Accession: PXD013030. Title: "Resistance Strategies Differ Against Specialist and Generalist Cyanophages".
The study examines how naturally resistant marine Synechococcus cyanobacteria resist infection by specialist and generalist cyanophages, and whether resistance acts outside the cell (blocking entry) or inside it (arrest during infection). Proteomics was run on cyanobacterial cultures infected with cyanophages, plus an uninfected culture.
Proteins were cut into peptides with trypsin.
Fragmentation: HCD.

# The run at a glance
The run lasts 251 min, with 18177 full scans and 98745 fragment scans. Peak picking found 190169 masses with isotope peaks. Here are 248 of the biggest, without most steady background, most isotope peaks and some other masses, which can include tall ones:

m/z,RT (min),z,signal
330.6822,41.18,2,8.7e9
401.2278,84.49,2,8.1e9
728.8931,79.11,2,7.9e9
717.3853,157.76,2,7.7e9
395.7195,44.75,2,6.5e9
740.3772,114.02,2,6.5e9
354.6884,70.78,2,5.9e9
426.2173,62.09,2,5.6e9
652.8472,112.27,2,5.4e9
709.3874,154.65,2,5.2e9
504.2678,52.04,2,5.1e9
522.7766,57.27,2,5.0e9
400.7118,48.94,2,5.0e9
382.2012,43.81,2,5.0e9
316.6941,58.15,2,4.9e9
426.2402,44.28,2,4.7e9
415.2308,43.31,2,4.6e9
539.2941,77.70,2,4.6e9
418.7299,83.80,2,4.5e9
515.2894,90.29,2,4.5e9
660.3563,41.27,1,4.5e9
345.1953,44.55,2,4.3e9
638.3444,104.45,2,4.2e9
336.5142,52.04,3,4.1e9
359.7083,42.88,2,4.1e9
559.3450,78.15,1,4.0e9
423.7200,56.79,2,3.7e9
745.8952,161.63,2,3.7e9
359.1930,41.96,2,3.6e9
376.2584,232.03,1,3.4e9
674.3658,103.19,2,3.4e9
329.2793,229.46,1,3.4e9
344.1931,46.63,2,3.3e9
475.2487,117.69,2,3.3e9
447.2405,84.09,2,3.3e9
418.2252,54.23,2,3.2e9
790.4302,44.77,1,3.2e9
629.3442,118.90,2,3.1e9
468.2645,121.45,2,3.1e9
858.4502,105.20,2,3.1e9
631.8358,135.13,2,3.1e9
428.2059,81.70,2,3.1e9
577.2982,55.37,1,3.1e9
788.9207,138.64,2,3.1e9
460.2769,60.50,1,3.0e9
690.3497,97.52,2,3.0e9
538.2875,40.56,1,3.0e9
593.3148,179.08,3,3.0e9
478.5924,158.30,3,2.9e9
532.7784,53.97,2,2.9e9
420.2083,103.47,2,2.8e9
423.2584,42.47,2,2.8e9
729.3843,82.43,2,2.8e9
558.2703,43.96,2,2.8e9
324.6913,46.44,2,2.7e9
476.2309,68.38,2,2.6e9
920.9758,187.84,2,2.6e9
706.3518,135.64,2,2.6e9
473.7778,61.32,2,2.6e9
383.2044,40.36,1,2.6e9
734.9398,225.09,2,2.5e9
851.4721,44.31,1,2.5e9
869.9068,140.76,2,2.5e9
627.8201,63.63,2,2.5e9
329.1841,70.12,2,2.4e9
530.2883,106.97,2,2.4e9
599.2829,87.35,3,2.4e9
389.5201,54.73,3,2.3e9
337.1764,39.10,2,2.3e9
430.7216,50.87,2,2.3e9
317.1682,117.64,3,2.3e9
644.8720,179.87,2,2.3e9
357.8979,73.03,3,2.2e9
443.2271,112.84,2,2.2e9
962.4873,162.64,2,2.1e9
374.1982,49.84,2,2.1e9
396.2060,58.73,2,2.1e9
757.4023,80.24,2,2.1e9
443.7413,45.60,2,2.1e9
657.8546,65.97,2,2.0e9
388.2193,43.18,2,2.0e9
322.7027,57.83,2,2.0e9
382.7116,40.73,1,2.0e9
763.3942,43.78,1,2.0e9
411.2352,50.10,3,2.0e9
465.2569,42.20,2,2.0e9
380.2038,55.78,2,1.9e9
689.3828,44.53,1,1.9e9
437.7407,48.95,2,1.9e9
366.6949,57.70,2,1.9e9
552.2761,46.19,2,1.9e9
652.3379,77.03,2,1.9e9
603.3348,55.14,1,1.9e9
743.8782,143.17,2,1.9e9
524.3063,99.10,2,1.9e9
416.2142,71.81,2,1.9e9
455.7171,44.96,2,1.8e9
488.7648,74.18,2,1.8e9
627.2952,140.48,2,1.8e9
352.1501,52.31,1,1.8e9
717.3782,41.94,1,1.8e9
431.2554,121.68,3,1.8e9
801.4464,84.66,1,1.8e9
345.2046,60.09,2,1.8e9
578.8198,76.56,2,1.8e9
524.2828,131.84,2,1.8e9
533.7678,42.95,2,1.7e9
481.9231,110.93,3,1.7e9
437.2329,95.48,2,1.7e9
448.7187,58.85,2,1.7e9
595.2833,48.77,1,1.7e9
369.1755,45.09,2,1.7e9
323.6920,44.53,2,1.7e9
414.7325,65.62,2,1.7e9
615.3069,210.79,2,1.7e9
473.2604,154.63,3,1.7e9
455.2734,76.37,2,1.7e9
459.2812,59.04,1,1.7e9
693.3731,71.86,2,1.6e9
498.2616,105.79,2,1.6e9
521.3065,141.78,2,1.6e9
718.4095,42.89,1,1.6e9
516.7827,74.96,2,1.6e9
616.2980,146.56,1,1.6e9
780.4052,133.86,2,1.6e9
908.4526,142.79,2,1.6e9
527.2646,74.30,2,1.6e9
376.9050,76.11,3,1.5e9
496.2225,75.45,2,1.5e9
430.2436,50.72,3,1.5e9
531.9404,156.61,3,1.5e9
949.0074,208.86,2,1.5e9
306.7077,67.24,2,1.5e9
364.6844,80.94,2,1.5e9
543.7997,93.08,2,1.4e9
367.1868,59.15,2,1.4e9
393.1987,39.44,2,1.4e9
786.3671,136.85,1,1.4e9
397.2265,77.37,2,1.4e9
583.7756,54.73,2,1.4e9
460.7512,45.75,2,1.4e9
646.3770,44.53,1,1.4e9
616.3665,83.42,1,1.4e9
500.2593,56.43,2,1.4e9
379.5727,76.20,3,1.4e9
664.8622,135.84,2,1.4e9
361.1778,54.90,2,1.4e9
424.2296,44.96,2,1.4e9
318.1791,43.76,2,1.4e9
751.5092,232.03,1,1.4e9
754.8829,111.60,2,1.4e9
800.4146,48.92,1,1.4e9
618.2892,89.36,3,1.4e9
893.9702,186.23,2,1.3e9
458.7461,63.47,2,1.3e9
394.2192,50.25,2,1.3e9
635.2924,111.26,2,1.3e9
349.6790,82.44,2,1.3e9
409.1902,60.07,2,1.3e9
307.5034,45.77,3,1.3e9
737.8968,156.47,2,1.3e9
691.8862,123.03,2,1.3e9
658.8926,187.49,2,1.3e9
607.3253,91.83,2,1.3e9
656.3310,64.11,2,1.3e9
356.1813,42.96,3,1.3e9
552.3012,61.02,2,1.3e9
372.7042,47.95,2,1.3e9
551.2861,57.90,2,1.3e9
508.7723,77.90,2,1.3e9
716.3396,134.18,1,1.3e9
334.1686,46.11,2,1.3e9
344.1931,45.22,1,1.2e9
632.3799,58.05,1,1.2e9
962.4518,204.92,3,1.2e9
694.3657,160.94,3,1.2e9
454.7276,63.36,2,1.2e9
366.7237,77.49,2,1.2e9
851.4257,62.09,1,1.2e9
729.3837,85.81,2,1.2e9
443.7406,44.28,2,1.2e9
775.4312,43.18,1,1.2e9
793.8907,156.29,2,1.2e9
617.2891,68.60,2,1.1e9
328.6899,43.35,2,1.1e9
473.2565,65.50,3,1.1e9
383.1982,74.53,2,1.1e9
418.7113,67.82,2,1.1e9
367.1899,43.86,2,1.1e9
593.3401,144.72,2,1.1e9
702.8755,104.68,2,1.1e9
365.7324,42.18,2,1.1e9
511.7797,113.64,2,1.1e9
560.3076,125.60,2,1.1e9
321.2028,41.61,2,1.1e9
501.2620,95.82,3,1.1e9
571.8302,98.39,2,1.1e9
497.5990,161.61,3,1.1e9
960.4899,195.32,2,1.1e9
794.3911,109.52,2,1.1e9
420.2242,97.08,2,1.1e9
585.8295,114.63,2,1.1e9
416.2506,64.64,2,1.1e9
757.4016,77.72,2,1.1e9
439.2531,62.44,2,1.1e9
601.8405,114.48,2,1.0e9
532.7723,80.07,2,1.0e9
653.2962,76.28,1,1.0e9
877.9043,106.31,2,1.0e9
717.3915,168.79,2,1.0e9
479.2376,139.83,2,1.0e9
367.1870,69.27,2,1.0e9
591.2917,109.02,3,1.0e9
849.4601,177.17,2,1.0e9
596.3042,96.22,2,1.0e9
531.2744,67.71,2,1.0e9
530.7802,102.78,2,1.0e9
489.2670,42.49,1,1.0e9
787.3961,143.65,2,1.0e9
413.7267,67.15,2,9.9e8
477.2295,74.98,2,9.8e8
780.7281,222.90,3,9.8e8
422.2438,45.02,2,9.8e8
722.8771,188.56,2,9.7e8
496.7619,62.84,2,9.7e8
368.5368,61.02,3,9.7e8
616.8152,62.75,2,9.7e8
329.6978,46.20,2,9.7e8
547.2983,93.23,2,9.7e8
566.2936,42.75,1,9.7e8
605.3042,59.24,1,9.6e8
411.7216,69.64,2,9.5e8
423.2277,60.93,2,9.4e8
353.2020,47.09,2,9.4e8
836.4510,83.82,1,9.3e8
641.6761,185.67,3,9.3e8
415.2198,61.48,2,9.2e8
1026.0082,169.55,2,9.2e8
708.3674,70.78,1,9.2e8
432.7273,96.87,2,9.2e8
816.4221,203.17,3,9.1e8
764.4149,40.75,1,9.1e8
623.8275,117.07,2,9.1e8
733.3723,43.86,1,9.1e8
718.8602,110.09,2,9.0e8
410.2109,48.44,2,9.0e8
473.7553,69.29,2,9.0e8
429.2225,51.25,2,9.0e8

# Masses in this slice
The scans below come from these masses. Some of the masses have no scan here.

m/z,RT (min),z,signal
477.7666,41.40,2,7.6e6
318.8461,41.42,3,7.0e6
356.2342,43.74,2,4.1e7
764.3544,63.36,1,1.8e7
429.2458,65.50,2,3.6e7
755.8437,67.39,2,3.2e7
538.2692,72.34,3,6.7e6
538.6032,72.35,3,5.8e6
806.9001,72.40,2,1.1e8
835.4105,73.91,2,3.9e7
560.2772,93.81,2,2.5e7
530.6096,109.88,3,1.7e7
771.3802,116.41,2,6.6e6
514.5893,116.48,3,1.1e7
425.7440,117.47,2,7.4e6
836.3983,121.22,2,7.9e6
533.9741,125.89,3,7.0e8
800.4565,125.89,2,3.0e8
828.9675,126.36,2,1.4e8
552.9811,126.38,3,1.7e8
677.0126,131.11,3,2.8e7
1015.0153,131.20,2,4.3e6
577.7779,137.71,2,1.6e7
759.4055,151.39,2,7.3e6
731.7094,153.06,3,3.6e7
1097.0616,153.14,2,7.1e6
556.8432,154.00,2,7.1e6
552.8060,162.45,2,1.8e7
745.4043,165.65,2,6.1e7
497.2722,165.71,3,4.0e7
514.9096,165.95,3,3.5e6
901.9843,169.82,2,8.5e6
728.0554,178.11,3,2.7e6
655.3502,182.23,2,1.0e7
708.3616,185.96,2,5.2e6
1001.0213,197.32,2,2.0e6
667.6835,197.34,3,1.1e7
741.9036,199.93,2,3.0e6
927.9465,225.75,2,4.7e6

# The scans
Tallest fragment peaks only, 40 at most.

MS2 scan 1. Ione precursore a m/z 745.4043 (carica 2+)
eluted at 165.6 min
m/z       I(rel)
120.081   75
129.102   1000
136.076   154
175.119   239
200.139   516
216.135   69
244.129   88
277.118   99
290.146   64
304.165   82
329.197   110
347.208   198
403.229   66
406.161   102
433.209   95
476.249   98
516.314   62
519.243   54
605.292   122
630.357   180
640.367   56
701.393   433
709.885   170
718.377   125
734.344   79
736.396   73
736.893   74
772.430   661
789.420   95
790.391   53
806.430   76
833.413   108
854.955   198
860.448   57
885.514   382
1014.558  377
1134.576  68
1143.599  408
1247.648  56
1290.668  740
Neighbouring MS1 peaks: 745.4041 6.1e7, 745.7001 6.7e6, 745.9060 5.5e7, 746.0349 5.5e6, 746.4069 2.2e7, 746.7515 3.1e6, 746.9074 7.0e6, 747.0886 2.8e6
Peak identities:
m/z 175.12: y1 +R
m/z 290.15: y2 +D
m/z 403.23: y3 +I
m/z 516.31: y4 +L
m/z 630.36: y5 +N
m/z 701.39: y6 +A
m/z 772.43: y7 +A
m/z 885.51: y8 +L
m/z 1014.56: y9 +E
m/z 1143.60: y10 +E
m/z 1290.67: y11 +F
m/z 709.89: y12^2 +K
m/z 200.14: b2 +AK
m/z 347.21: b3 +F
m/z 476.25: b4 +E
m/z 605.29: b5 +E
m/z 718.38: b6 +L
m/z 789.42: b7 +A
m/z 860.45: b8 +A
m/z 329.20: b3-18
m/z 736.40: prec-18^2
m/z 736.89: prec-17^2
m/z 277.12: int FE
m/z 406.16: int FEE
m/z 519.24: int FEEL
m/z 120.08: immonium F
Possible sequences:
- AKFEELAANLIDR: confident, 99%

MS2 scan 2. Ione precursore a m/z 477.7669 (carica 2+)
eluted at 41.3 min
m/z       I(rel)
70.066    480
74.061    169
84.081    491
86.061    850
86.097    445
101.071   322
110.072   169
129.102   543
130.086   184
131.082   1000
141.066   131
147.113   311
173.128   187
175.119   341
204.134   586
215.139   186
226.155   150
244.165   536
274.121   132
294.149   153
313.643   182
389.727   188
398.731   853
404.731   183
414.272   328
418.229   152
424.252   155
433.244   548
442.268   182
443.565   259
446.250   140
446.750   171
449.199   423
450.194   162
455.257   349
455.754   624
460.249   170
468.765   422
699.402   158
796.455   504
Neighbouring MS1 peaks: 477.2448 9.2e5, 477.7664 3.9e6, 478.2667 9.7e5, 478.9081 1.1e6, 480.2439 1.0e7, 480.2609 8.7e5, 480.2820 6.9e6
Peak identities:
m/z 147.11: y1 +K
m/z 244.17: y2 +P
m/z 442.27: y4 +PT
m/z 699.40: y6 +EK
m/z 796.46: y7 +P
m/z 398.73: y7^2
m/z 129.10: y1-18
m/z 130.09: y1-17
m/z 226.16: y2-18
m/z 424.25: y4-18
m/z 389.73: y7-18^2
m/z 131.08: a1
m/z 468.77: prec-18^2
m/z 70.07: immonium P
m/z 74.06: immonium T
m/z 84.08: immonium K-17
Possible sequences:
- [Carbamidomethyl]-TPEKPTPK: fairly confident, 90%

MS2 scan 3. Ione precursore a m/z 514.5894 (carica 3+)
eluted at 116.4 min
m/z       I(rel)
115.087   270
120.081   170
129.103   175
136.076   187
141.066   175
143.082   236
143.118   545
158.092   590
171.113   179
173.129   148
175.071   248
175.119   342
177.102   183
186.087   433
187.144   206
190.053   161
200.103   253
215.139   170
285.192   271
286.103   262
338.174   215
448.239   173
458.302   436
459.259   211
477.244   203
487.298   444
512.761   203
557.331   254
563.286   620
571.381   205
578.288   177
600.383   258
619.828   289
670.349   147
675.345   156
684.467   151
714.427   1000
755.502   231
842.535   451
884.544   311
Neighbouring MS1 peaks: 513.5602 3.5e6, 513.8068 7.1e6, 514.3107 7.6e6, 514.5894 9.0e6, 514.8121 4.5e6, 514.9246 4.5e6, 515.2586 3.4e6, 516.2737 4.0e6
Peak identities:
m/z 175.12: y1 +R
m/z 448.24: y8^2
m/z 512.76: y9^2 +E
m/z 563.29: y10^2 +T
m/z 619.83: y11^2 +L
m/z 670.35: y12^2 +T
m/z 158.09: y1-17
m/z 286.10: b3-18
m/z 175.07: a2
Possible sequences:
- DSTLTEADHIANVR: confident, 99%

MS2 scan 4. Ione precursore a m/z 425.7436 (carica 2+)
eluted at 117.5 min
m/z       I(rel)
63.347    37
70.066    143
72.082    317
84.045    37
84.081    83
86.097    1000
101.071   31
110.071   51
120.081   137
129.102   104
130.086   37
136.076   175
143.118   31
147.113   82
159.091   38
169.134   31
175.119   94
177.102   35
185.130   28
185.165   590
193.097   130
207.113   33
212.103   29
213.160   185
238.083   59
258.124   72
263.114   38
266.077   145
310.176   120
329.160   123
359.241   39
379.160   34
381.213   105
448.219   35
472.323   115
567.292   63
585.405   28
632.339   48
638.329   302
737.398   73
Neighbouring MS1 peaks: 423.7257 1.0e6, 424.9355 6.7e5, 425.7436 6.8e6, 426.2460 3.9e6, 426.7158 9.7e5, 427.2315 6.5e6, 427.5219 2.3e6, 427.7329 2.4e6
Peak identities:
m/z 147.11: y1 +K
m/z 310.18: y2 +Y
m/z 381.21: y3 +A
m/z 567.29: y4 +W
m/z 638.33: y5 +A
m/z 737.40: y6 +V
m/z 213.16: b2 +LV
m/z 129.10: y1-18
m/z 130.09: y1-17
m/z 185.17: a2
m/z 258.12: int AW
m/z 329.16: int AWA
m/z 72.08: immonium V
m/z 84.08: immonium K-17
m/z 86.10: immonium L/I
m/z 136.08: immonium Y
m/z 159.09: immonium W
Possible sequences:
- LVAWAYK: confident, 99%

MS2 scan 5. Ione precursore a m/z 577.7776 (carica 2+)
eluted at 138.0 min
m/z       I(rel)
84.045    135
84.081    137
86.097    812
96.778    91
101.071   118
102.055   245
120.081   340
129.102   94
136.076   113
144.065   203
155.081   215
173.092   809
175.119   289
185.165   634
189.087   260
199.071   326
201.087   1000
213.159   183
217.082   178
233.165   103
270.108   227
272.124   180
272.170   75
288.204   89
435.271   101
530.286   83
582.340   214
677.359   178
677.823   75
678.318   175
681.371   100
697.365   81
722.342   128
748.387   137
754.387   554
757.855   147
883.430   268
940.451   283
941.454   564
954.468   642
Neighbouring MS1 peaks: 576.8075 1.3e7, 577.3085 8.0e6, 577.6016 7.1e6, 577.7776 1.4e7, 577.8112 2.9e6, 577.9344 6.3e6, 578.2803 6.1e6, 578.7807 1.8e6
Peak identities:
m/z 175.12: y1 +R
m/z 288.20: y2 +I
m/z 435.27: y3 +F
m/z 582.34: y4 +F
m/z 697.37: y5 +D
m/z 754.39: y6 +G
m/z 883.43: y7 +E
m/z 954.47: y8 +A
m/z 201.09: b2 +AE
m/z 272.12: b3 +A
m/z 173.09: a2
m/z 84.05: immonium E-18
m/z 86.10: immonium L/I
m/z 102.06: immonium E
m/z 120.08: immonium F
Possible sequences:
- AEAEGDFFIR: confident, 99%

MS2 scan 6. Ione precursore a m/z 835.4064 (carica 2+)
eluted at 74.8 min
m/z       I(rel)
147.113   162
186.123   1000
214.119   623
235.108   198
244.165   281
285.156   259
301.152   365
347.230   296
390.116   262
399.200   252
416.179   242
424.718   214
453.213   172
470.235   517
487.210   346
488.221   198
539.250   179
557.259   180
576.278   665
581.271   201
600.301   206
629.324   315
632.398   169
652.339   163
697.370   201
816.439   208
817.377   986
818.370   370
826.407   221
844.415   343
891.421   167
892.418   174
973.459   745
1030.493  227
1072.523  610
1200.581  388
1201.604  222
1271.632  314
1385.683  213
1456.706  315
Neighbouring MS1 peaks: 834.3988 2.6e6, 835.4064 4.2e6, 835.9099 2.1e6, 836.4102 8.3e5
Peak identities: none
Possible sequences: no confident match

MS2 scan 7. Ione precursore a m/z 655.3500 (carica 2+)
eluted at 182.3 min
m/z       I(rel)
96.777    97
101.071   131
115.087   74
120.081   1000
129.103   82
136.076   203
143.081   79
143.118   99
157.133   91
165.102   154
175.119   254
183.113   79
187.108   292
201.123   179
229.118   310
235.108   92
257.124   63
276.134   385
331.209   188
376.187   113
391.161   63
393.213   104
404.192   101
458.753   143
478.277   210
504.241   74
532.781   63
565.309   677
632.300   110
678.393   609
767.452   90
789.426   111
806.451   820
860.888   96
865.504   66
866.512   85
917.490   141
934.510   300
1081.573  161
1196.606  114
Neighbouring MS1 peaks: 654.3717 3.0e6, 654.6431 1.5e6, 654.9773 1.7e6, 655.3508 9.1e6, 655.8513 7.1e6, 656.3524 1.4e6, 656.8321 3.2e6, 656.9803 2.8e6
Peak identities:
m/z 175.12: y1 +R
m/z 331.21: y3 +GV
m/z 478.28: y4 +F
m/z 565.31: y5 +S
m/z 678.39: y6 +L
m/z 806.45: y7 +Q
m/z 934.51: y8 +Q
m/z 1081.57: y9 +F
m/z 1196.61: y10 +D
m/z 229.12: b2 +LD
m/z 376.19: b3 +F
m/z 504.24: b4 +Q
m/z 632.30: b5 +Q
m/z 789.43: y7-17
m/z 917.49: y8-17
m/z 458.75: y8-18^2
m/z 532.78: y9-17^2
m/z 201.12: a2
m/z 235.11: int SF
m/z 257.12: int QQ
m/z 276.13: int FQ
m/z 391.16: int DFQ
m/z 404.19: int FQQ
m/z 101.07: immonium Q
m/z 120.08: immonium F
Possible sequences:
- LDFQQLSFGVR: confident, 99%

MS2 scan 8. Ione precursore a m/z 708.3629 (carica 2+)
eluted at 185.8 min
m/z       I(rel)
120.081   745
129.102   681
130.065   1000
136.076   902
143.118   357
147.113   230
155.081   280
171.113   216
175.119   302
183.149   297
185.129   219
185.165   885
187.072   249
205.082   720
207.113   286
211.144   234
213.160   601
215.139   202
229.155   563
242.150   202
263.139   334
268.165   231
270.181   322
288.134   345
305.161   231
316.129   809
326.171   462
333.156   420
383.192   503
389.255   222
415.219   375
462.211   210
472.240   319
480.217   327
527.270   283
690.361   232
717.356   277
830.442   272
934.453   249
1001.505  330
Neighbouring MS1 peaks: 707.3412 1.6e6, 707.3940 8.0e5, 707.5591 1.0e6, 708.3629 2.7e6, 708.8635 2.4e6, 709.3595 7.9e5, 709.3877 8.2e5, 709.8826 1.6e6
Peak identities:
m/z 205.08: y2 +DA
m/z 415.22: y4 +PL
m/z 472.24: y5 +G
m/z 213.16: b2 +VI
m/z 270.18: b3 +G
m/z 717.36: b7
m/z 830.44: b8 +I
m/z 1001.51: b10 +NG
m/z 187.07: y2-18
m/z 185.17: a2
m/z 268.17: int GPL
m/z 326.17: int PLD
m/z 383.19: int GPLD
m/z 120.08: immonium F
Possible sequences:
- VIGFN[Deamidated]GQINGPLDA: fairly confident, 90%

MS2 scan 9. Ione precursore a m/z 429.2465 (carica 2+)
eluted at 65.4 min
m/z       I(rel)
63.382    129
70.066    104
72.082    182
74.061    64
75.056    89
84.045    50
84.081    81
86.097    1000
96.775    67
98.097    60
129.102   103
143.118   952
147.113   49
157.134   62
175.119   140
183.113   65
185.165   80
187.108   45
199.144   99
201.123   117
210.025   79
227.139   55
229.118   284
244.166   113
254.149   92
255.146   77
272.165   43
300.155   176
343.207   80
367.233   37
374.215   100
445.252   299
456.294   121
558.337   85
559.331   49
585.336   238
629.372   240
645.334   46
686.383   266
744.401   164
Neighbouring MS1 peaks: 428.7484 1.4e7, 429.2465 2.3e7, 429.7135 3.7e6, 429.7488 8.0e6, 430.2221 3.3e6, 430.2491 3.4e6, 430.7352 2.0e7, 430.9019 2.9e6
Peak identities:
m/z 175.12: y1 +R
m/z 374.22: y3 +AQ
m/z 445.25: y4 +A
m/z 558.34: y5 +L
m/z 629.37: y6 +A
m/z 744.40: y7 +D
m/z 229.12: b2 +ID
m/z 300.16: b3 +A
m/z 201.12: a2
m/z 84.05: immonium Q-17
m/z 86.10: immonium L/I
Possible sequences:
- IDALAAQR: confident, 99%

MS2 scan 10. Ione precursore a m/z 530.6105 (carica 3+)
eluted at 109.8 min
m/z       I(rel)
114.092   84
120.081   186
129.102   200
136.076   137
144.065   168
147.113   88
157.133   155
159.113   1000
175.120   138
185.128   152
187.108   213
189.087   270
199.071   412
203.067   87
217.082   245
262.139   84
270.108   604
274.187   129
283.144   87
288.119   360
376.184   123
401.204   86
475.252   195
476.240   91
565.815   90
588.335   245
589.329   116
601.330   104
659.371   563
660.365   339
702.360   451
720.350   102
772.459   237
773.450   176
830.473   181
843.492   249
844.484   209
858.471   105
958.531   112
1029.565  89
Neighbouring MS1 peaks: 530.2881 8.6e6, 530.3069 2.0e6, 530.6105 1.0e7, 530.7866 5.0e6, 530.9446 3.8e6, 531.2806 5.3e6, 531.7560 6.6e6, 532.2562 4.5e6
Peak identities:
m/z 175.12: y1 +R
m/z 274.19: y2 +V
m/z 830.47: y7
m/z 958.53: y8 +Q
m/z 1029.57: y9 +A
m/z 565.82: y10^2 +T
m/z 601.33: y11^2 +A
m/z 702.36: y13^2 +SD
m/z 187.11: b2 +SV
m/z 159.11: a2
Possible sequences:
- SVSDATAQAIDKEVR: confident, 99%
Probably co-isolated: DTALAIVNDK [z=2] - y1 147.11, b2 217.08, y2 262.14, b3 288.12, y3 376.18, b4 401.20, y4 475.25, y5 588.34, y6 659.37, y7 772.46, y8 843.49

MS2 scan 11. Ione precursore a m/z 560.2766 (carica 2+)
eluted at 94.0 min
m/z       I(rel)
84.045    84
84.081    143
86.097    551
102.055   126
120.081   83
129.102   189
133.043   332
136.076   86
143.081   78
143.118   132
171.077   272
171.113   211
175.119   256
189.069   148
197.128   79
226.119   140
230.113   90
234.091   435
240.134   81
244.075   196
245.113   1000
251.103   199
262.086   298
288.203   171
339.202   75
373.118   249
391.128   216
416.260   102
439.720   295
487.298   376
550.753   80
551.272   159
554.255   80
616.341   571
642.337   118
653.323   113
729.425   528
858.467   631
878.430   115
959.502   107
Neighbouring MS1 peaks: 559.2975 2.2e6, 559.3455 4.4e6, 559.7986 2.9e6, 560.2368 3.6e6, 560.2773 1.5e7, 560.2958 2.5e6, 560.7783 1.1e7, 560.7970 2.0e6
Peak identities:
m/z 175.12: y1 +R
m/z 288.20: y2 +L
m/z 416.26: y3 +Q
m/z 487.30: y4 +A
m/z 616.34: y5 +E
m/z 729.43: y6 +L
m/z 858.47: y7 +E
m/z 262.09: b2 +C[Carbamidomethyl]T
m/z 391.13: b3 +E
m/z 244.08: b2-18
m/z 373.12: b3-18
m/z 133.04: a1
m/z 234.09: a2
m/z 551.27: prec-18^2
m/z 84.05: immonium E-18
m/z 86.10: immonium L/I
m/z 102.06: immonium E
Possible sequences:
- C[Carbamidomethyl]TELEAQLR: confident, 99%

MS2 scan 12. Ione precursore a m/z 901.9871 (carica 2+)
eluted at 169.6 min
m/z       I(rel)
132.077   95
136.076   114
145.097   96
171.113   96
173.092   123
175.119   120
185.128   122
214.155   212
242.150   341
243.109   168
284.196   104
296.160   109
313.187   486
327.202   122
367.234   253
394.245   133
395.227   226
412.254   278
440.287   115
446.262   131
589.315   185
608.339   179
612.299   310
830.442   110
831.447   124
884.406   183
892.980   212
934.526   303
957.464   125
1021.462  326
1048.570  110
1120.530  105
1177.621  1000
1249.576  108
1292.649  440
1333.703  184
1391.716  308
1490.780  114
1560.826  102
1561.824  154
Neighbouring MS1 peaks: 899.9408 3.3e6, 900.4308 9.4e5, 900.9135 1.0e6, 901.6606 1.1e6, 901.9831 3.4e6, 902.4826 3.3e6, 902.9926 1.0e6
Peak identities:
m/z 1177.62: y12
m/z 589.32: y12^2
m/z 1292.65: y13 +D
m/z 1391.72: y14 +V
m/z 1490.78: y15 +V
m/z 1561.82: y16 +A
m/z 242.15: b2 +QL
m/z 313.19: b3 +A
m/z 412.25: b4 +V
m/z 296.16: b3-17
m/z 394.25: b4-18
m/z 395.23: b4-17
m/z 608.34: b6-18
m/z 214.16: a2
m/z 892.98: prec-18^2
m/z 145.10: int AT-28
m/z 171.11: int AV
m/z 173.09: int AT
m/z 185.13: int LA
m/z 284.20: int LAV
Possible sequences:
- QLAVVDPGSFSNVVATAK: fairly confident, 90%

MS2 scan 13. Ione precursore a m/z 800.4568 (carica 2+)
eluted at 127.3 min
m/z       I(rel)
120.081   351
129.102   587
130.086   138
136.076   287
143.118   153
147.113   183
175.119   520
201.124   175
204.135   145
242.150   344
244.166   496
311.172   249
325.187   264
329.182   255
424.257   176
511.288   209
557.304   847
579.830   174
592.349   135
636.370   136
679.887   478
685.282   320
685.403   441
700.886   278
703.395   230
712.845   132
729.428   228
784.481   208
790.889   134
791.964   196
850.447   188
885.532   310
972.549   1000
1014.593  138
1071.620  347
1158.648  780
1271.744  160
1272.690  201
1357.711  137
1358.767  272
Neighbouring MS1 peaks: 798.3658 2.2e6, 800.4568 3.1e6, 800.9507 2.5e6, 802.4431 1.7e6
Peak identities:
m/z 175.12: y1 +R
m/z 557.30: y5
m/z 685.40: y6 +K
m/z 972.55: y9 +STV
m/z 1071.62: y10 +V
m/z 1158.65: y11 +S
m/z 579.83: y11^2
m/z 1271.74: y12 +L
m/z 636.37: y12^2
m/z 1358.77: y13 +S
m/z 679.89: y13^2
m/z 729.43: y14^2 +V
m/z 242.15: b3 +AAV
m/z 329.18: b4 +S
m/z 311.17: b4-18
m/z 424.26: b5-18
m/z 511.29: b6-18
m/z 201.12: int SL
Possible sequences:
- AAVSLSVSTVKPLGDR: confident, 99%

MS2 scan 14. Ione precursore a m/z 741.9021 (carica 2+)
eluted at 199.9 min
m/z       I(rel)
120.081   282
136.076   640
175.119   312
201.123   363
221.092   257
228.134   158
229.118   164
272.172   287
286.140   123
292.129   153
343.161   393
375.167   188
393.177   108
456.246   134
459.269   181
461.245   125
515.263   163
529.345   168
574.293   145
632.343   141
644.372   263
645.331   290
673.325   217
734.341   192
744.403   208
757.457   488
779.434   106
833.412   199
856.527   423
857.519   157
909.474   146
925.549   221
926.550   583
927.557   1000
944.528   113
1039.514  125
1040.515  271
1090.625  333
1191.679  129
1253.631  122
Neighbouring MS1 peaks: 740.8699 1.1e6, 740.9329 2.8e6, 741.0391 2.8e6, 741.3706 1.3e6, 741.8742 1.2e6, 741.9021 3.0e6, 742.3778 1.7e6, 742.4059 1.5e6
Peak identities:
m/z 175.12: y1 +R
m/z 529.35: y4 +ILQ
m/z 644.37: y5 +D
m/z 757.46: y6 +L
m/z 856.53: y7 +V
m/z 927.56: y8 +A
m/z 1090.63: y9 +Y
m/z 1191.68: y10 +T
m/z 221.09: b2 +YG
m/z 292.13: b3 +A
m/z 393.18: b4 +T
m/z 375.17: b4-18
m/z 201.12: int LD-28
m/z 229.12: int LD
m/z 136.08: immonium Y
Possible sequences:
- YGATYAVLDILQR: confident, 99%

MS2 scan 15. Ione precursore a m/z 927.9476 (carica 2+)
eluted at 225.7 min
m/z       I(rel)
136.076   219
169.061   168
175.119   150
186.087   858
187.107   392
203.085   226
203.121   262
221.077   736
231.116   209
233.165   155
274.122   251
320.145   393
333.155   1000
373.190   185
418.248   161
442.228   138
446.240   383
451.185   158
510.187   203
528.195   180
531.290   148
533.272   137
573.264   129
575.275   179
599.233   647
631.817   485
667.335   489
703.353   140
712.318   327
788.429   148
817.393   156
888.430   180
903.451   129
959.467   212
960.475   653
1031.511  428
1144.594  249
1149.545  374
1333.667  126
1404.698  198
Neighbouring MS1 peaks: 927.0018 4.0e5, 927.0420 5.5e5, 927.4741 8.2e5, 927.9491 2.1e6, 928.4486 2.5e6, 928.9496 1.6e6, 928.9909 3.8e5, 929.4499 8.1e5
Peak identities:
m/z 221.08: y2 +SD
m/z 320.15: y3 +V
m/z 451.19: y4 +M
m/z 186.09: b2 +GQ
m/z 333.16: b3 +F
m/z 446.24: b4 +I
m/z 533.27: b5 +S
m/z 1149.55: b11
m/z 1333.67: b13 +LA
m/z 1404.70: b14 +A
m/z 169.06: b2-17
m/z 418.25: a4
m/z 274.12: int AAM
m/z 373.19: int AAMV
Possible sequences:
- GQFISTSEIDALAAMVSD: confident, 99%

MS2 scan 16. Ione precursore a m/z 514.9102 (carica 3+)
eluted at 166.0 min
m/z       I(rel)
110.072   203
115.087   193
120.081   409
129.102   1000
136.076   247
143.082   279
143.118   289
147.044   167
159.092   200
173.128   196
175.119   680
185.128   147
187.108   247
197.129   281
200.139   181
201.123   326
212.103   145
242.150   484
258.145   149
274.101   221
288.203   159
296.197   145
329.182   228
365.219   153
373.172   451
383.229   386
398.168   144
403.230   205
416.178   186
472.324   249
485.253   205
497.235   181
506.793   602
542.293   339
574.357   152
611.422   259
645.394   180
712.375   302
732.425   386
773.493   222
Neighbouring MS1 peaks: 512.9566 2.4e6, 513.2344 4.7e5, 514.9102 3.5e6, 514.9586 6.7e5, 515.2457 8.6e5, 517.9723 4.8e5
Peak identities: none
Possible sequences: no confident match

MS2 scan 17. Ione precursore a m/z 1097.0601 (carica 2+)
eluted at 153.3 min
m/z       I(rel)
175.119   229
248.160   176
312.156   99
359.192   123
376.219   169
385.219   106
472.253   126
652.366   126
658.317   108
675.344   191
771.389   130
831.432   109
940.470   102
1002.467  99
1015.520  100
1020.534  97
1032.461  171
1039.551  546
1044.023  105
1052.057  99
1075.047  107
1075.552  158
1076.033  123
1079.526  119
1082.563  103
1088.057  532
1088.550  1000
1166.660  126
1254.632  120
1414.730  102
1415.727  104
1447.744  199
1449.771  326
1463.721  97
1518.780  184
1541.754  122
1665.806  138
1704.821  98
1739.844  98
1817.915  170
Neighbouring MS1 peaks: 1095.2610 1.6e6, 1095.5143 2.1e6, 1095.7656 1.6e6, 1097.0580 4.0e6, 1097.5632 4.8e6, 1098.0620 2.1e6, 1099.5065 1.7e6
Peak identities:
m/z 248.16: y2 +TK
m/z 376.22: y3 +Q
m/z 652.37: y5 +YI
m/z 1039.55: y18^2
m/z 385.22: b3 +DLR
m/z 1020.53: b9
m/z 1254.63: b11 +AY
m/z 1541.75: b14 +GTE
m/z 771.39: b14^2
m/z 1704.82: b15 +Y
m/z 1817.92: b16 +I
m/z 359.19: y3-17
m/z 1088.06: prec-18^2
m/z 1088.55: prec-17^2
Possible sequences:
- DLRPLPEAQAYGTEYIQTK: fairly confident, 90%

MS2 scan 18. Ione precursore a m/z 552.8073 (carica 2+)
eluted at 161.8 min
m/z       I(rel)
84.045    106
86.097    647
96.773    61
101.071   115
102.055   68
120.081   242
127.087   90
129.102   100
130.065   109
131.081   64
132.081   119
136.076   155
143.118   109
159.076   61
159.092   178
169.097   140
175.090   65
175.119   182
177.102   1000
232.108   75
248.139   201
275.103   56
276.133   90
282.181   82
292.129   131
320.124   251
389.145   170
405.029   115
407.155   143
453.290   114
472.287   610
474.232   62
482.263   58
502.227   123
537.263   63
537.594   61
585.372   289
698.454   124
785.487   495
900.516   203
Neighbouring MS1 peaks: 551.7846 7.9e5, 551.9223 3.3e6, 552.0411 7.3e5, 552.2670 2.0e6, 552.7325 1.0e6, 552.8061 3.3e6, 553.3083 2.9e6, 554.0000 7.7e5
Peak identities:
m/z 175.12: y1 +R
m/z 472.29: y4 +PSI
m/z 585.37: y5 +L
m/z 698.45: y6 +L
m/z 785.49: y7 +S
m/z 900.52: y8 +D
m/z 320.12: b2 +[Carbamidomethyl]-FD
m/z 407.16: b3 +S
m/z 389.15: b3-18
m/z 502.23: b4-18
m/z 177.10: a1
m/z 292.13: a2
m/z 86.10: immonium L/I
m/z 120.08: immonium F
Possible sequences:
- [Carbamidomethyl]-FDSLLPSIR: fairly confident, 90%

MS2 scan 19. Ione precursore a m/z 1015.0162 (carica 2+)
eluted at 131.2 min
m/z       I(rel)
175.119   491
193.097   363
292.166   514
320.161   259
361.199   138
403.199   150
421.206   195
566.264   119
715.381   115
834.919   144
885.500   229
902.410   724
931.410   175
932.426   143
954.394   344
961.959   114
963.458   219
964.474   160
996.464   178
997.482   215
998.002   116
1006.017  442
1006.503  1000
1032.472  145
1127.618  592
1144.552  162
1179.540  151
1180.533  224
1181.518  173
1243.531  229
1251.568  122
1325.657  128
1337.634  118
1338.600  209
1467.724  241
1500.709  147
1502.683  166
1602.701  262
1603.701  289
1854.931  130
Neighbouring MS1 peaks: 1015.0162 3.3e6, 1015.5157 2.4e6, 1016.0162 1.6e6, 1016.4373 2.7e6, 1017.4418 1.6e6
Peak identities:
m/z 175.12: y1 +R
m/z 715.38: y6
m/z 885.50: y8 +AV
m/z 1127.62: y10 +LE
m/z 834.92: y15^2
m/z 361.20: b3 +GRF
m/z 902.41: b8
m/z 1144.55: b10 +LE
m/z 1854.93: b17
m/z 1467.72: y13-17
m/z 997.48: b9-18
m/z 1006.02: prec-18^2
m/z 1006.50: prec-17^2
Possible sequences:
- GRFPSQNDLEAVQGNIQR: leaning, 75%

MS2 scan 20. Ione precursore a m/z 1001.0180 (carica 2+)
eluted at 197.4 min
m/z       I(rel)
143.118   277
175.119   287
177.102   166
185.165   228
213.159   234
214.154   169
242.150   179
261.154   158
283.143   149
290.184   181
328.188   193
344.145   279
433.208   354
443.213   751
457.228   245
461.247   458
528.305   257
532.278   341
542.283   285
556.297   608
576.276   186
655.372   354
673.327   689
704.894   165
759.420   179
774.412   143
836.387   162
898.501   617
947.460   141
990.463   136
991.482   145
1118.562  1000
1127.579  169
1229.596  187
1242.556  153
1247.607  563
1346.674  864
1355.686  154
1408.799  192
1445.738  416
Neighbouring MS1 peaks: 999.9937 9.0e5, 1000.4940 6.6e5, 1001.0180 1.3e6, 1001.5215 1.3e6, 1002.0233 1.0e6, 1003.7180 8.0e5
Peak identities:
m/z 261.15: y2 +NK
m/z 759.42: y6
m/z 1118.56: y9 +PFD
m/z 1247.61: y10 +E
m/z 1346.67: y11 +V
m/z 1445.74: y12 +V
m/z 213.16: b2 +LV
m/z 328.19: b3 +D
m/z 443.21: b4 +D
m/z 556.30: b5 +L
m/z 655.37: b6 +V
m/z 1229.60: y10-18
m/z 185.17: a2
m/z 528.31: a5
m/z 344.15: int DDL
Possible sequences:
- LVDDLVVEPFDHTFLNK: confident, 99%

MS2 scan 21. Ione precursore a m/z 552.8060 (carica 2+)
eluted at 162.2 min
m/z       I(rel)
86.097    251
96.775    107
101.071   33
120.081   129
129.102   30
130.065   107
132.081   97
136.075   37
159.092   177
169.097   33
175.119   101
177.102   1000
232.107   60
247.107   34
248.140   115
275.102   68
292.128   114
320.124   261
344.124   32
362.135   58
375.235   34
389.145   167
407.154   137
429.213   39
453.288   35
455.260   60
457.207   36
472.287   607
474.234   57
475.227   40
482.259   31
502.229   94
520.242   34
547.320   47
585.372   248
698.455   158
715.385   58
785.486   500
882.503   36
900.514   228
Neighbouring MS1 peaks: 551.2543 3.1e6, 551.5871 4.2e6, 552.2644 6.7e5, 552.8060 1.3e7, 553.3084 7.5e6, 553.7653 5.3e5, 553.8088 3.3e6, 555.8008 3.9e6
Same precursor as scan 18 and at about the same time. Recurring here: that scan's b2, b3, y1, y4, y5, y6, y7 and y8.
Peak identities:
m/z 175.12: y1 +R
m/z 375.24: y3 +SI
m/z 472.29: y4 +P
m/z 585.37: y5 +L
m/z 698.46: y6 +L
m/z 785.49: y7 +S
m/z 900.51: y8 +D
m/z 320.12: b2 +[Carbamidomethyl]-FD
m/z 407.15: b3 +S
m/z 520.24: b4 +L
m/z 455.26: y4-17
m/z 882.50: y8-18
m/z 389.15: b3-18
m/z 502.23: b4-18
m/z 177.10: a1
m/z 292.13: a2
m/z 86.10: immonium L/I
m/z 120.08: immonium F
Possible sequences:
- [Carbamidomethyl]-FDSLLPSIR: fairly confident, 85%

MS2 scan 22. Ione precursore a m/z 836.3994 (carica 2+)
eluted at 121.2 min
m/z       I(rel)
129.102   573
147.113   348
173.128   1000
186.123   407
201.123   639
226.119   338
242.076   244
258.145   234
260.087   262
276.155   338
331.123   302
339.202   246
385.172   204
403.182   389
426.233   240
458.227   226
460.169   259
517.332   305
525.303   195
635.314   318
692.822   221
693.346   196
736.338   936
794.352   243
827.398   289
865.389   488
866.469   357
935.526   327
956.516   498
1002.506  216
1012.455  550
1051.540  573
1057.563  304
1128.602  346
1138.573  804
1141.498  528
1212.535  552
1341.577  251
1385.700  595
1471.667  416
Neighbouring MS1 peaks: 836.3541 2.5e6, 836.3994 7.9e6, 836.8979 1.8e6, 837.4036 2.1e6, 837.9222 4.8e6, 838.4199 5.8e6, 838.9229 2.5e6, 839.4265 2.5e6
Peak identities:
m/z 147.11: y1 +K
m/z 276.16: y2 +E
m/z 517.33: y4 +KI
m/z 1051.54: y9
m/z 1138.57: y10 +S
m/z 635.31: y11^2 +M
m/z 692.82: y12^2 +D
m/z 1471.67: y13 +S
m/z 736.34: y13^2
m/z 201.12: b2 +SL
m/z 403.18: b4 +SD
m/z 129.10: y1-18
m/z 258.15: y2-18
m/z 385.17: b4-18
m/z 173.13: a2
m/z 827.40: prec-18^2
Possible sequences:
- SLSDMSGQSFDKIEK: confident, 99%

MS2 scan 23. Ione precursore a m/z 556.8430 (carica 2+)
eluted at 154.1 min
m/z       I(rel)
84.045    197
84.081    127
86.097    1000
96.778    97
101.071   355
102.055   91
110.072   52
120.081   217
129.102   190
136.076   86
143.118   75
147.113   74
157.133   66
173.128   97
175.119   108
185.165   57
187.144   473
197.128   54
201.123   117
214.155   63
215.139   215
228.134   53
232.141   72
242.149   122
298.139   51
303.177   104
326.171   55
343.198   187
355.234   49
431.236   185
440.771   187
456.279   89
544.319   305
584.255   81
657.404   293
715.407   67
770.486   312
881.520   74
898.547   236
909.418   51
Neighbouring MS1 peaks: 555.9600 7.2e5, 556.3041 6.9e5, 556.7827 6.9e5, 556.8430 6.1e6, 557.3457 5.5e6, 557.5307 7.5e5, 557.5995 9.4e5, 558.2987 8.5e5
Peak identities:
m/z 175.12: y1 +R
m/z 232.14: y2 +G
m/z 303.18: y3 +A
m/z 431.24: y4 +Q
m/z 544.32: y5 +L
m/z 657.40: y6 +L
m/z 770.49: y7 +L
m/z 898.55: y8 +Q
m/z 215.14: b2 +TL
m/z 343.20: b3 +Q
m/z 456.28: b4 +L
m/z 881.52: y8-17
m/z 197.13: b2-18
m/z 326.17: b3-17
m/z 187.14: a2
m/z 214.16: int LQ-28
m/z 242.15: int LQ
m/z 355.23: int LQL
m/z 84.05: immonium Q-17
m/z 86.10: immonium L/I
m/z 101.07: immonium Q
Possible sequences:
- TLQLLLQAGR: confident, 99%

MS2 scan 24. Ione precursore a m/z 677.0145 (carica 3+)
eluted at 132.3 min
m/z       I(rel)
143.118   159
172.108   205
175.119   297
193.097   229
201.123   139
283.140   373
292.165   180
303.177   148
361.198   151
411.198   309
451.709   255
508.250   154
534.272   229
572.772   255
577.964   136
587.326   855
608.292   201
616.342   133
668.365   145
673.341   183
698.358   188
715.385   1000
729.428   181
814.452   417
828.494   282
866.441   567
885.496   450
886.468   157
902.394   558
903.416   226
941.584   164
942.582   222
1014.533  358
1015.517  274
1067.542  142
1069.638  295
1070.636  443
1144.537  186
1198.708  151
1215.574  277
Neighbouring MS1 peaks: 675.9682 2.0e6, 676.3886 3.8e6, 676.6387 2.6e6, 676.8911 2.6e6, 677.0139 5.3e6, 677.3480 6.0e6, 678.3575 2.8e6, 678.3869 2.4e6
Peak identities:
m/z 175.12: y1 +R
m/z 303.18: y2 +Q
m/z 587.33: y5 +GNI
m/z 715.39: y6 +Q
m/z 814.45: y7 +V
m/z 885.50: y8 +A
m/z 1014.53: y9 +E
m/z 361.20: b3 +GRF
m/z 673.34: b6 +PSQ
m/z 451.71: b8^2 +ND
m/z 508.25: b9^2 +L
m/z 1144.54: b10 +E
m/z 572.77: b10^2
m/z 1215.57: b11 +A
m/z 608.29: b11^2
m/z 698.36: y6-17
Possible sequences:
- GRFPSQNDLEAVQGNIQR: confident, 99%

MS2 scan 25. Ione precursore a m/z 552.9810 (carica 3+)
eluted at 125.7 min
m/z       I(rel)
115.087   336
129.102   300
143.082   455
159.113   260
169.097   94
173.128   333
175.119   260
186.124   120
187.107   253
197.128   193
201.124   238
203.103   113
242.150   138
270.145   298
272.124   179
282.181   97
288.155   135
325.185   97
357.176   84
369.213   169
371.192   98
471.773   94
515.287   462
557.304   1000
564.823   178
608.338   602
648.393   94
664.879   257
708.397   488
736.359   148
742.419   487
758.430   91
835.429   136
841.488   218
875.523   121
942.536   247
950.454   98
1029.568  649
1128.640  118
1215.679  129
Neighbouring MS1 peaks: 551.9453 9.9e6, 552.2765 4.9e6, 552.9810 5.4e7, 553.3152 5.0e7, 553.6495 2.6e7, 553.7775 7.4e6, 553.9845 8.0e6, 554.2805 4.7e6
Compared with scan 13, this peptide measures about 57.02 Da heavier. The peaks in common include that scan's b3, y1 and y5. Moved by the same mass, divided by the ion's charge: scan 13's y6 to 742.42, y9 to 1029.57, y10 to 1128.64, y11 to 1215.68, y11^2 to 608.34.
Peak identities:
m/z 175.12: y1 +R
m/z 557.30: y5
m/z 742.42: y6 +K[Carbamidomethyl]
m/z 841.49: y7 +V
m/z 942.54: y8 +T
m/z 471.77: y8^2
m/z 1029.57: y9 +S
m/z 515.29: y9^2
m/z 1128.64: y10 +V
m/z 564.82: y10^2
m/z 1215.68: y11 +S
m/z 608.34: y11^2
m/z 664.88: y12^2 +L
m/z 708.40: y13^2 +S
m/z 143.08: b2 +AA
m/z 242.15: b3 +V
m/z 115.09: a2
m/z 159.11: int VS-28
m/z 169.10: int VS-18
m/z 173.13: int SL-28
m/z 187.11: int VS
m/z 201.12: int SL
m/z 270.15: int SLS-18
m/z 288.16: int SLS
Possible sequences:
- AAVSLSVSTVK[Carbamidomethyl]PLGDR: fairly confident, 90%

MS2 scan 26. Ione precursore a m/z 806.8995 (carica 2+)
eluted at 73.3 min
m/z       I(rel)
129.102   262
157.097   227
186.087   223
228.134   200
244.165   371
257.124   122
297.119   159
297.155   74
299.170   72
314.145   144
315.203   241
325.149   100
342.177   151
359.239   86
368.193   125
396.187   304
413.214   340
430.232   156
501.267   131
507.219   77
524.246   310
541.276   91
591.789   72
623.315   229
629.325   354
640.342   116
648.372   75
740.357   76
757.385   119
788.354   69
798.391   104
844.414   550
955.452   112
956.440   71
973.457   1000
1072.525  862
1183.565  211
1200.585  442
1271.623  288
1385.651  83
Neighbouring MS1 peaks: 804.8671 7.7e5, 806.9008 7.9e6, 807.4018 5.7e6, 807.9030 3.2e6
Peak identities:
m/z 244.17: y2 +PK
m/z 315.20: y3 +A
m/z 430.23: y4 +D
m/z 501.27: y5 +A
m/z 629.33: y7 +GA
m/z 757.39: y8 +Q
m/z 844.41: y9 +S
m/z 973.46: y10 +E
m/z 1072.53: y11 +V
m/z 1200.59: y12 +Q
m/z 1271.62: y13 +A
m/z 157.10: b2 +GV
m/z 228.13: b3 +A
m/z 342.18: b4 +N
m/z 413.21: b5 +A
m/z 541.28: b6 +Q
m/z 640.34: b7 +V
m/z 1183.57: b13
m/z 740.36: y8-17
m/z 955.45: y10-18
m/z 956.44: y10-17
m/z 591.79: y12-18^2
m/z 325.15: b4-17
m/z 396.19: b5-17
m/z 524.25: b6-17
m/z 623.32: b7-17
m/z 129.10: a2
m/z 798.39: prec-17^2
m/z 186.09: int AN
m/z 257.12: int ANA
m/z 299.17: int AQV
m/z 314.15: int NAQ
Possible sequences:
- GVANAQVESQGAADAPK: confident, 99%

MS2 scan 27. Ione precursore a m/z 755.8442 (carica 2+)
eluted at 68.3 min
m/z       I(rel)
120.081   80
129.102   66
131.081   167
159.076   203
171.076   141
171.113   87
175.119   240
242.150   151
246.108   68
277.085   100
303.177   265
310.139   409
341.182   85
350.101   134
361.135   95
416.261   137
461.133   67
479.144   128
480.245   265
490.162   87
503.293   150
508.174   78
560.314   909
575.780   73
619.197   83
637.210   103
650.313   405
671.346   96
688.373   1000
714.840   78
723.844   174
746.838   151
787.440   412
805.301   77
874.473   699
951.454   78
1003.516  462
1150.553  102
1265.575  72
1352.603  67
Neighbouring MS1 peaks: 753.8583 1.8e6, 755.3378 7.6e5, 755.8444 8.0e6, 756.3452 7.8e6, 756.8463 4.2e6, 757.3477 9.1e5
Peak identities:
m/z 175.12: y1 +R
m/z 303.18: y2 +Q
m/z 416.26: y3 +I
m/z 503.29: y4 +S
m/z 560.31: y5 +G
m/z 688.37: y6 +Q
m/z 787.44: y7 +V
m/z 874.47: y8 +S
m/z 1003.52: y9 +E
m/z 1150.55: y10 +M[Oxidation]
m/z 575.78: y10^2
m/z 1265.58: y11 +D
m/z 1352.60: y12 +S
m/z 159.08: b2 +SA
m/z 246.11: b3 +S
m/z 361.14: b4 +D
m/z 508.17: b5 +M[Oxidation]
m/z 637.21: b6 +E
m/z 671.35: y6-17
m/z 490.16: b5-18
m/z 619.20: b6-18
m/z 805.30: b8-18
m/z 131.08: a2
m/z 723.84: prec-64^2
m/z 746.84: prec-18^2
m/z 242.15: int IQ
m/z 277.09: int M[Oxidation]E
m/z 350.10: int SDM[Oxidation]
m/z 479.14: int SDM[Oxidation]E
Possible sequences:
- SASDM[Oxidation]ESVQGSIQR: confident, 99%

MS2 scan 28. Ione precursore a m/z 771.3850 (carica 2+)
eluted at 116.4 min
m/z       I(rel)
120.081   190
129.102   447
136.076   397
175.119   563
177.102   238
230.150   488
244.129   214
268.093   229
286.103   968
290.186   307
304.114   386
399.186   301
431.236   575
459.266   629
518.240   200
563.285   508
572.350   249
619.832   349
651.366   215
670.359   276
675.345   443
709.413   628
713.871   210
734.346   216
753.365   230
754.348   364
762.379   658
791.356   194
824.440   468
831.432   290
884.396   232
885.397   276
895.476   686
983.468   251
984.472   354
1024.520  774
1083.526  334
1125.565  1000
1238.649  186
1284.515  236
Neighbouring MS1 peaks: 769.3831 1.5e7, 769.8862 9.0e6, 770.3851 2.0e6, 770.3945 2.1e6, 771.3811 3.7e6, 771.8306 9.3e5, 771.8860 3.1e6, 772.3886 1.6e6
Same neutral mass as scan 3, in a different charge state and at about the same time. Recurring here: that scan's y1, y10^2, y11^2 and y12^2.
Peak identities:
m/z 175.12: y1 +R
m/z 459.27: y4 +ANV
m/z 572.35: y5 +I
m/z 709.41: y6 +H
m/z 824.44: y7 +D
m/z 895.48: y8 +A
m/z 1024.52: y9 +E
m/z 1125.57: y10 +T
m/z 563.29: y10^2
m/z 1238.65: y11 +L
m/z 619.83: y11^2
m/z 670.36: y12^2 +T
m/z 713.87: y13^2 +S
m/z 304.11: b3 +DST
m/z 518.24: b5 +LT
m/z 286.10: b3-18
m/z 399.19: b4-18
m/z 762.38: prec-18^2
Possible sequences:
- DSTLTEADHIANVR: confident, 99%

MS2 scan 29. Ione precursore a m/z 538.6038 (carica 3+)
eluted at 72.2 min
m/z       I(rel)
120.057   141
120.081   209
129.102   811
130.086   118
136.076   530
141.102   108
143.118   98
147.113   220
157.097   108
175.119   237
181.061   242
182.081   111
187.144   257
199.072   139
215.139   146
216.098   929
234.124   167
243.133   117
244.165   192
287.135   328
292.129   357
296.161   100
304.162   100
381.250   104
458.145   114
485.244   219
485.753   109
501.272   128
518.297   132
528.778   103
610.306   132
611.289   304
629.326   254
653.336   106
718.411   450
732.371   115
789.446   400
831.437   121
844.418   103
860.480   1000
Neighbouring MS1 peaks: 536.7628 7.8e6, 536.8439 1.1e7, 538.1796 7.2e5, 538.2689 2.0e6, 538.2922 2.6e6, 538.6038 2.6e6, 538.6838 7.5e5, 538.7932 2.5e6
Peak identities:
m/z 147.11: y1 +K
m/z 244.17: y2 +P
m/z 501.27: y5 +ADA
m/z 629.33: y7 +GA
m/z 844.42: y9 +SQ
m/z 157.10: b2 +GV
m/z 130.09: y1-17
m/z 129.10: a2
Possible sequences:
- GVANAQVESQGAADAPK selected as M+1: fairly confident, 90%

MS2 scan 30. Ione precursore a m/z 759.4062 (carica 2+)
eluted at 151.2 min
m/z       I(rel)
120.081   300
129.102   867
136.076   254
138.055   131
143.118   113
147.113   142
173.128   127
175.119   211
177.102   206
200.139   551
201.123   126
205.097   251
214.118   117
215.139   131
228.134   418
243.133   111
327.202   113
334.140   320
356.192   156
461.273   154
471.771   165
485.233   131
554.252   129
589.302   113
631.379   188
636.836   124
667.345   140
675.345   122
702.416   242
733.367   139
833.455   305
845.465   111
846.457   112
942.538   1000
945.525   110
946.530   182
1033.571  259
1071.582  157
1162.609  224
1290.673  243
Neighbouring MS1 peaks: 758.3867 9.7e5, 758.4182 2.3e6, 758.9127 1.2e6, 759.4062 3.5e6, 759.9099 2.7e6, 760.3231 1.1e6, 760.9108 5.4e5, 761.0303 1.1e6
Peak identities:
m/z 147.11: y1 +K
m/z 461.27: y4 +SQV
m/z 631.38: y6 +GL
m/z 702.42: y7 +A
m/z 833.46: y8 +M
m/z 946.53: y9 +L
m/z 1033.57: y10 +S
m/z 1162.61: y11 +E
m/z 1290.67: y12 +Q
m/z 228.13: b2 +[Carbamidomethyl]-VA
m/z 356.19: b3 +Q
m/z 485.23: b4 +E
m/z 636.84: y12-18^2
m/z 554.25: b5-18
m/z 667.35: b6-18
m/z 129.10: a1
m/z 200.14: a2
m/z 173.13: int SL-28
m/z 201.12: int SL
Possible sequences:
- [Carbamidomethyl]-VAQESLMAGLSQVK: leaning, 70%

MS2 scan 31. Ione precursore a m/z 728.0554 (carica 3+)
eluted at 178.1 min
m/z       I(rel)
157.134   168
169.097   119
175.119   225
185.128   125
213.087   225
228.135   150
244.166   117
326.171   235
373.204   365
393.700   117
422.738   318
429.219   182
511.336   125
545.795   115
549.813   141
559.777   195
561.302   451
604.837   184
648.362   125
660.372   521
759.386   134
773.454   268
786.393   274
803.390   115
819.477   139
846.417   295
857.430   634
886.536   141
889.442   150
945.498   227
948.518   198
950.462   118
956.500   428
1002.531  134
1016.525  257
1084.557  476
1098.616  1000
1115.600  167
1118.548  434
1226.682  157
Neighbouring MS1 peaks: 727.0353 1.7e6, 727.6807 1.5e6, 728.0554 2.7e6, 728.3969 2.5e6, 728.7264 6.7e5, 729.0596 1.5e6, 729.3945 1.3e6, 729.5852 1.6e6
Peak identities:
m/z 175.12: y1 +R
m/z 561.30: y5
m/z 660.37: y6 +V
m/z 773.45: y7 +I
m/z 886.54: y8 +L
m/z 1098.62: y10 +PD
m/z 549.81: y10^2
m/z 1226.68: y11 +Q
m/z 511.34: b5
m/z 786.39: b7 +C[Carbamidomethyl]D
m/z 393.70: b7^2
m/z 857.43: b8 +A
m/z 429.22: b8^2
m/z 956.50: b9 +V
m/z 1084.56: b10 +Q
m/z 604.84: y11-18^2
m/z 157.13: int AI-28
m/z 185.13: int AI
m/z 213.09: int PD
m/z 228.14: int VQ
m/z 326.17: int PDL
Possible sequences:
- RLGAIC[Carbamidomethyl]DAVQPDLIVGIESR: fairly confident, 90%

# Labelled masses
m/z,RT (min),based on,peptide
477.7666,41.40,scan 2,[Carbamidomethyl]-TPEKPTPK
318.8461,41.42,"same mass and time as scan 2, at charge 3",[Carbamidomethyl]-TPEKPTPK
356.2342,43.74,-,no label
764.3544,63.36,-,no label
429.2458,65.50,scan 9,IDALAAQR
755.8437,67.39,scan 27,SASDM[Oxidation]ESVQGSIQR
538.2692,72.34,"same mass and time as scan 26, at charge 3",GVANAQVESQGAADAPK
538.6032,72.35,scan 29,GVANAQVESQGAADAPK selected as M+1
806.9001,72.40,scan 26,GVANAQVESQGAADAPK
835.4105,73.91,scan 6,no label
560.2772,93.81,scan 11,C[Carbamidomethyl]TELEAQLR
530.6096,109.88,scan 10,SVSDATAQAIDKEVR
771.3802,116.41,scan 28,DSTLTEADHIANVR
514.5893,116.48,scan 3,DSTLTEADHIANVR
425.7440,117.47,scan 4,LVAWAYK
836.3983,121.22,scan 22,SLSDMSGQSFDKIEK
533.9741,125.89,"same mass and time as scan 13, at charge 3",AAVSLSVSTVKPLGDR
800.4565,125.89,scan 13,AAVSLSVSTVKPLGDR
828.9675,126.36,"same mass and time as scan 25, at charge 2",AAVSLSVSTVK[Carbamidomethyl]PLGDR
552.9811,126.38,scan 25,AAVSLSVSTVK[Carbamidomethyl]PLGDR
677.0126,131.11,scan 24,GRFPSQNDLEAVQGNIQR
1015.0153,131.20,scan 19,GRFPSQNDLEAVQGNIQR (uncertain)
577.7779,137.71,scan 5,AEAEGDFFIR
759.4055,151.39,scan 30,[Carbamidomethyl]-VAQESLMAGLSQVK (uncertain)
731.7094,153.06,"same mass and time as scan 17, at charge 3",DLRPLPEAQAYGTEYIQTK
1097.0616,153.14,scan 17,DLRPLPEAQAYGTEYIQTK
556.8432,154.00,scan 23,TLQLLLQAGR
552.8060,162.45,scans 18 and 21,[Carbamidomethyl]-FDSLLPSIR
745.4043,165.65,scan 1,AKFEELAANLIDR
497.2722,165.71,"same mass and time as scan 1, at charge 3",AKFEELAANLIDR
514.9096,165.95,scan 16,no label
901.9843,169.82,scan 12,QLAVVDPGSFSNVVATAK
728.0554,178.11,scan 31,RLGAIC[Carbamidomethyl]DAVQPDLIVGIESR
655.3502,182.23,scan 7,LDFQQLSFGVR
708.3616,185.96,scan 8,VIGFN[Deamidated]GQINGPLDA
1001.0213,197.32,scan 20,LVDDLVVEPFDHTFLNK
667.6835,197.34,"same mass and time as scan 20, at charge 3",LVDDLVVEPFDHTFLNK
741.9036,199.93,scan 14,YGATYAVLDILQR
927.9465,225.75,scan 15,GQFISTSEIDALAAMVSD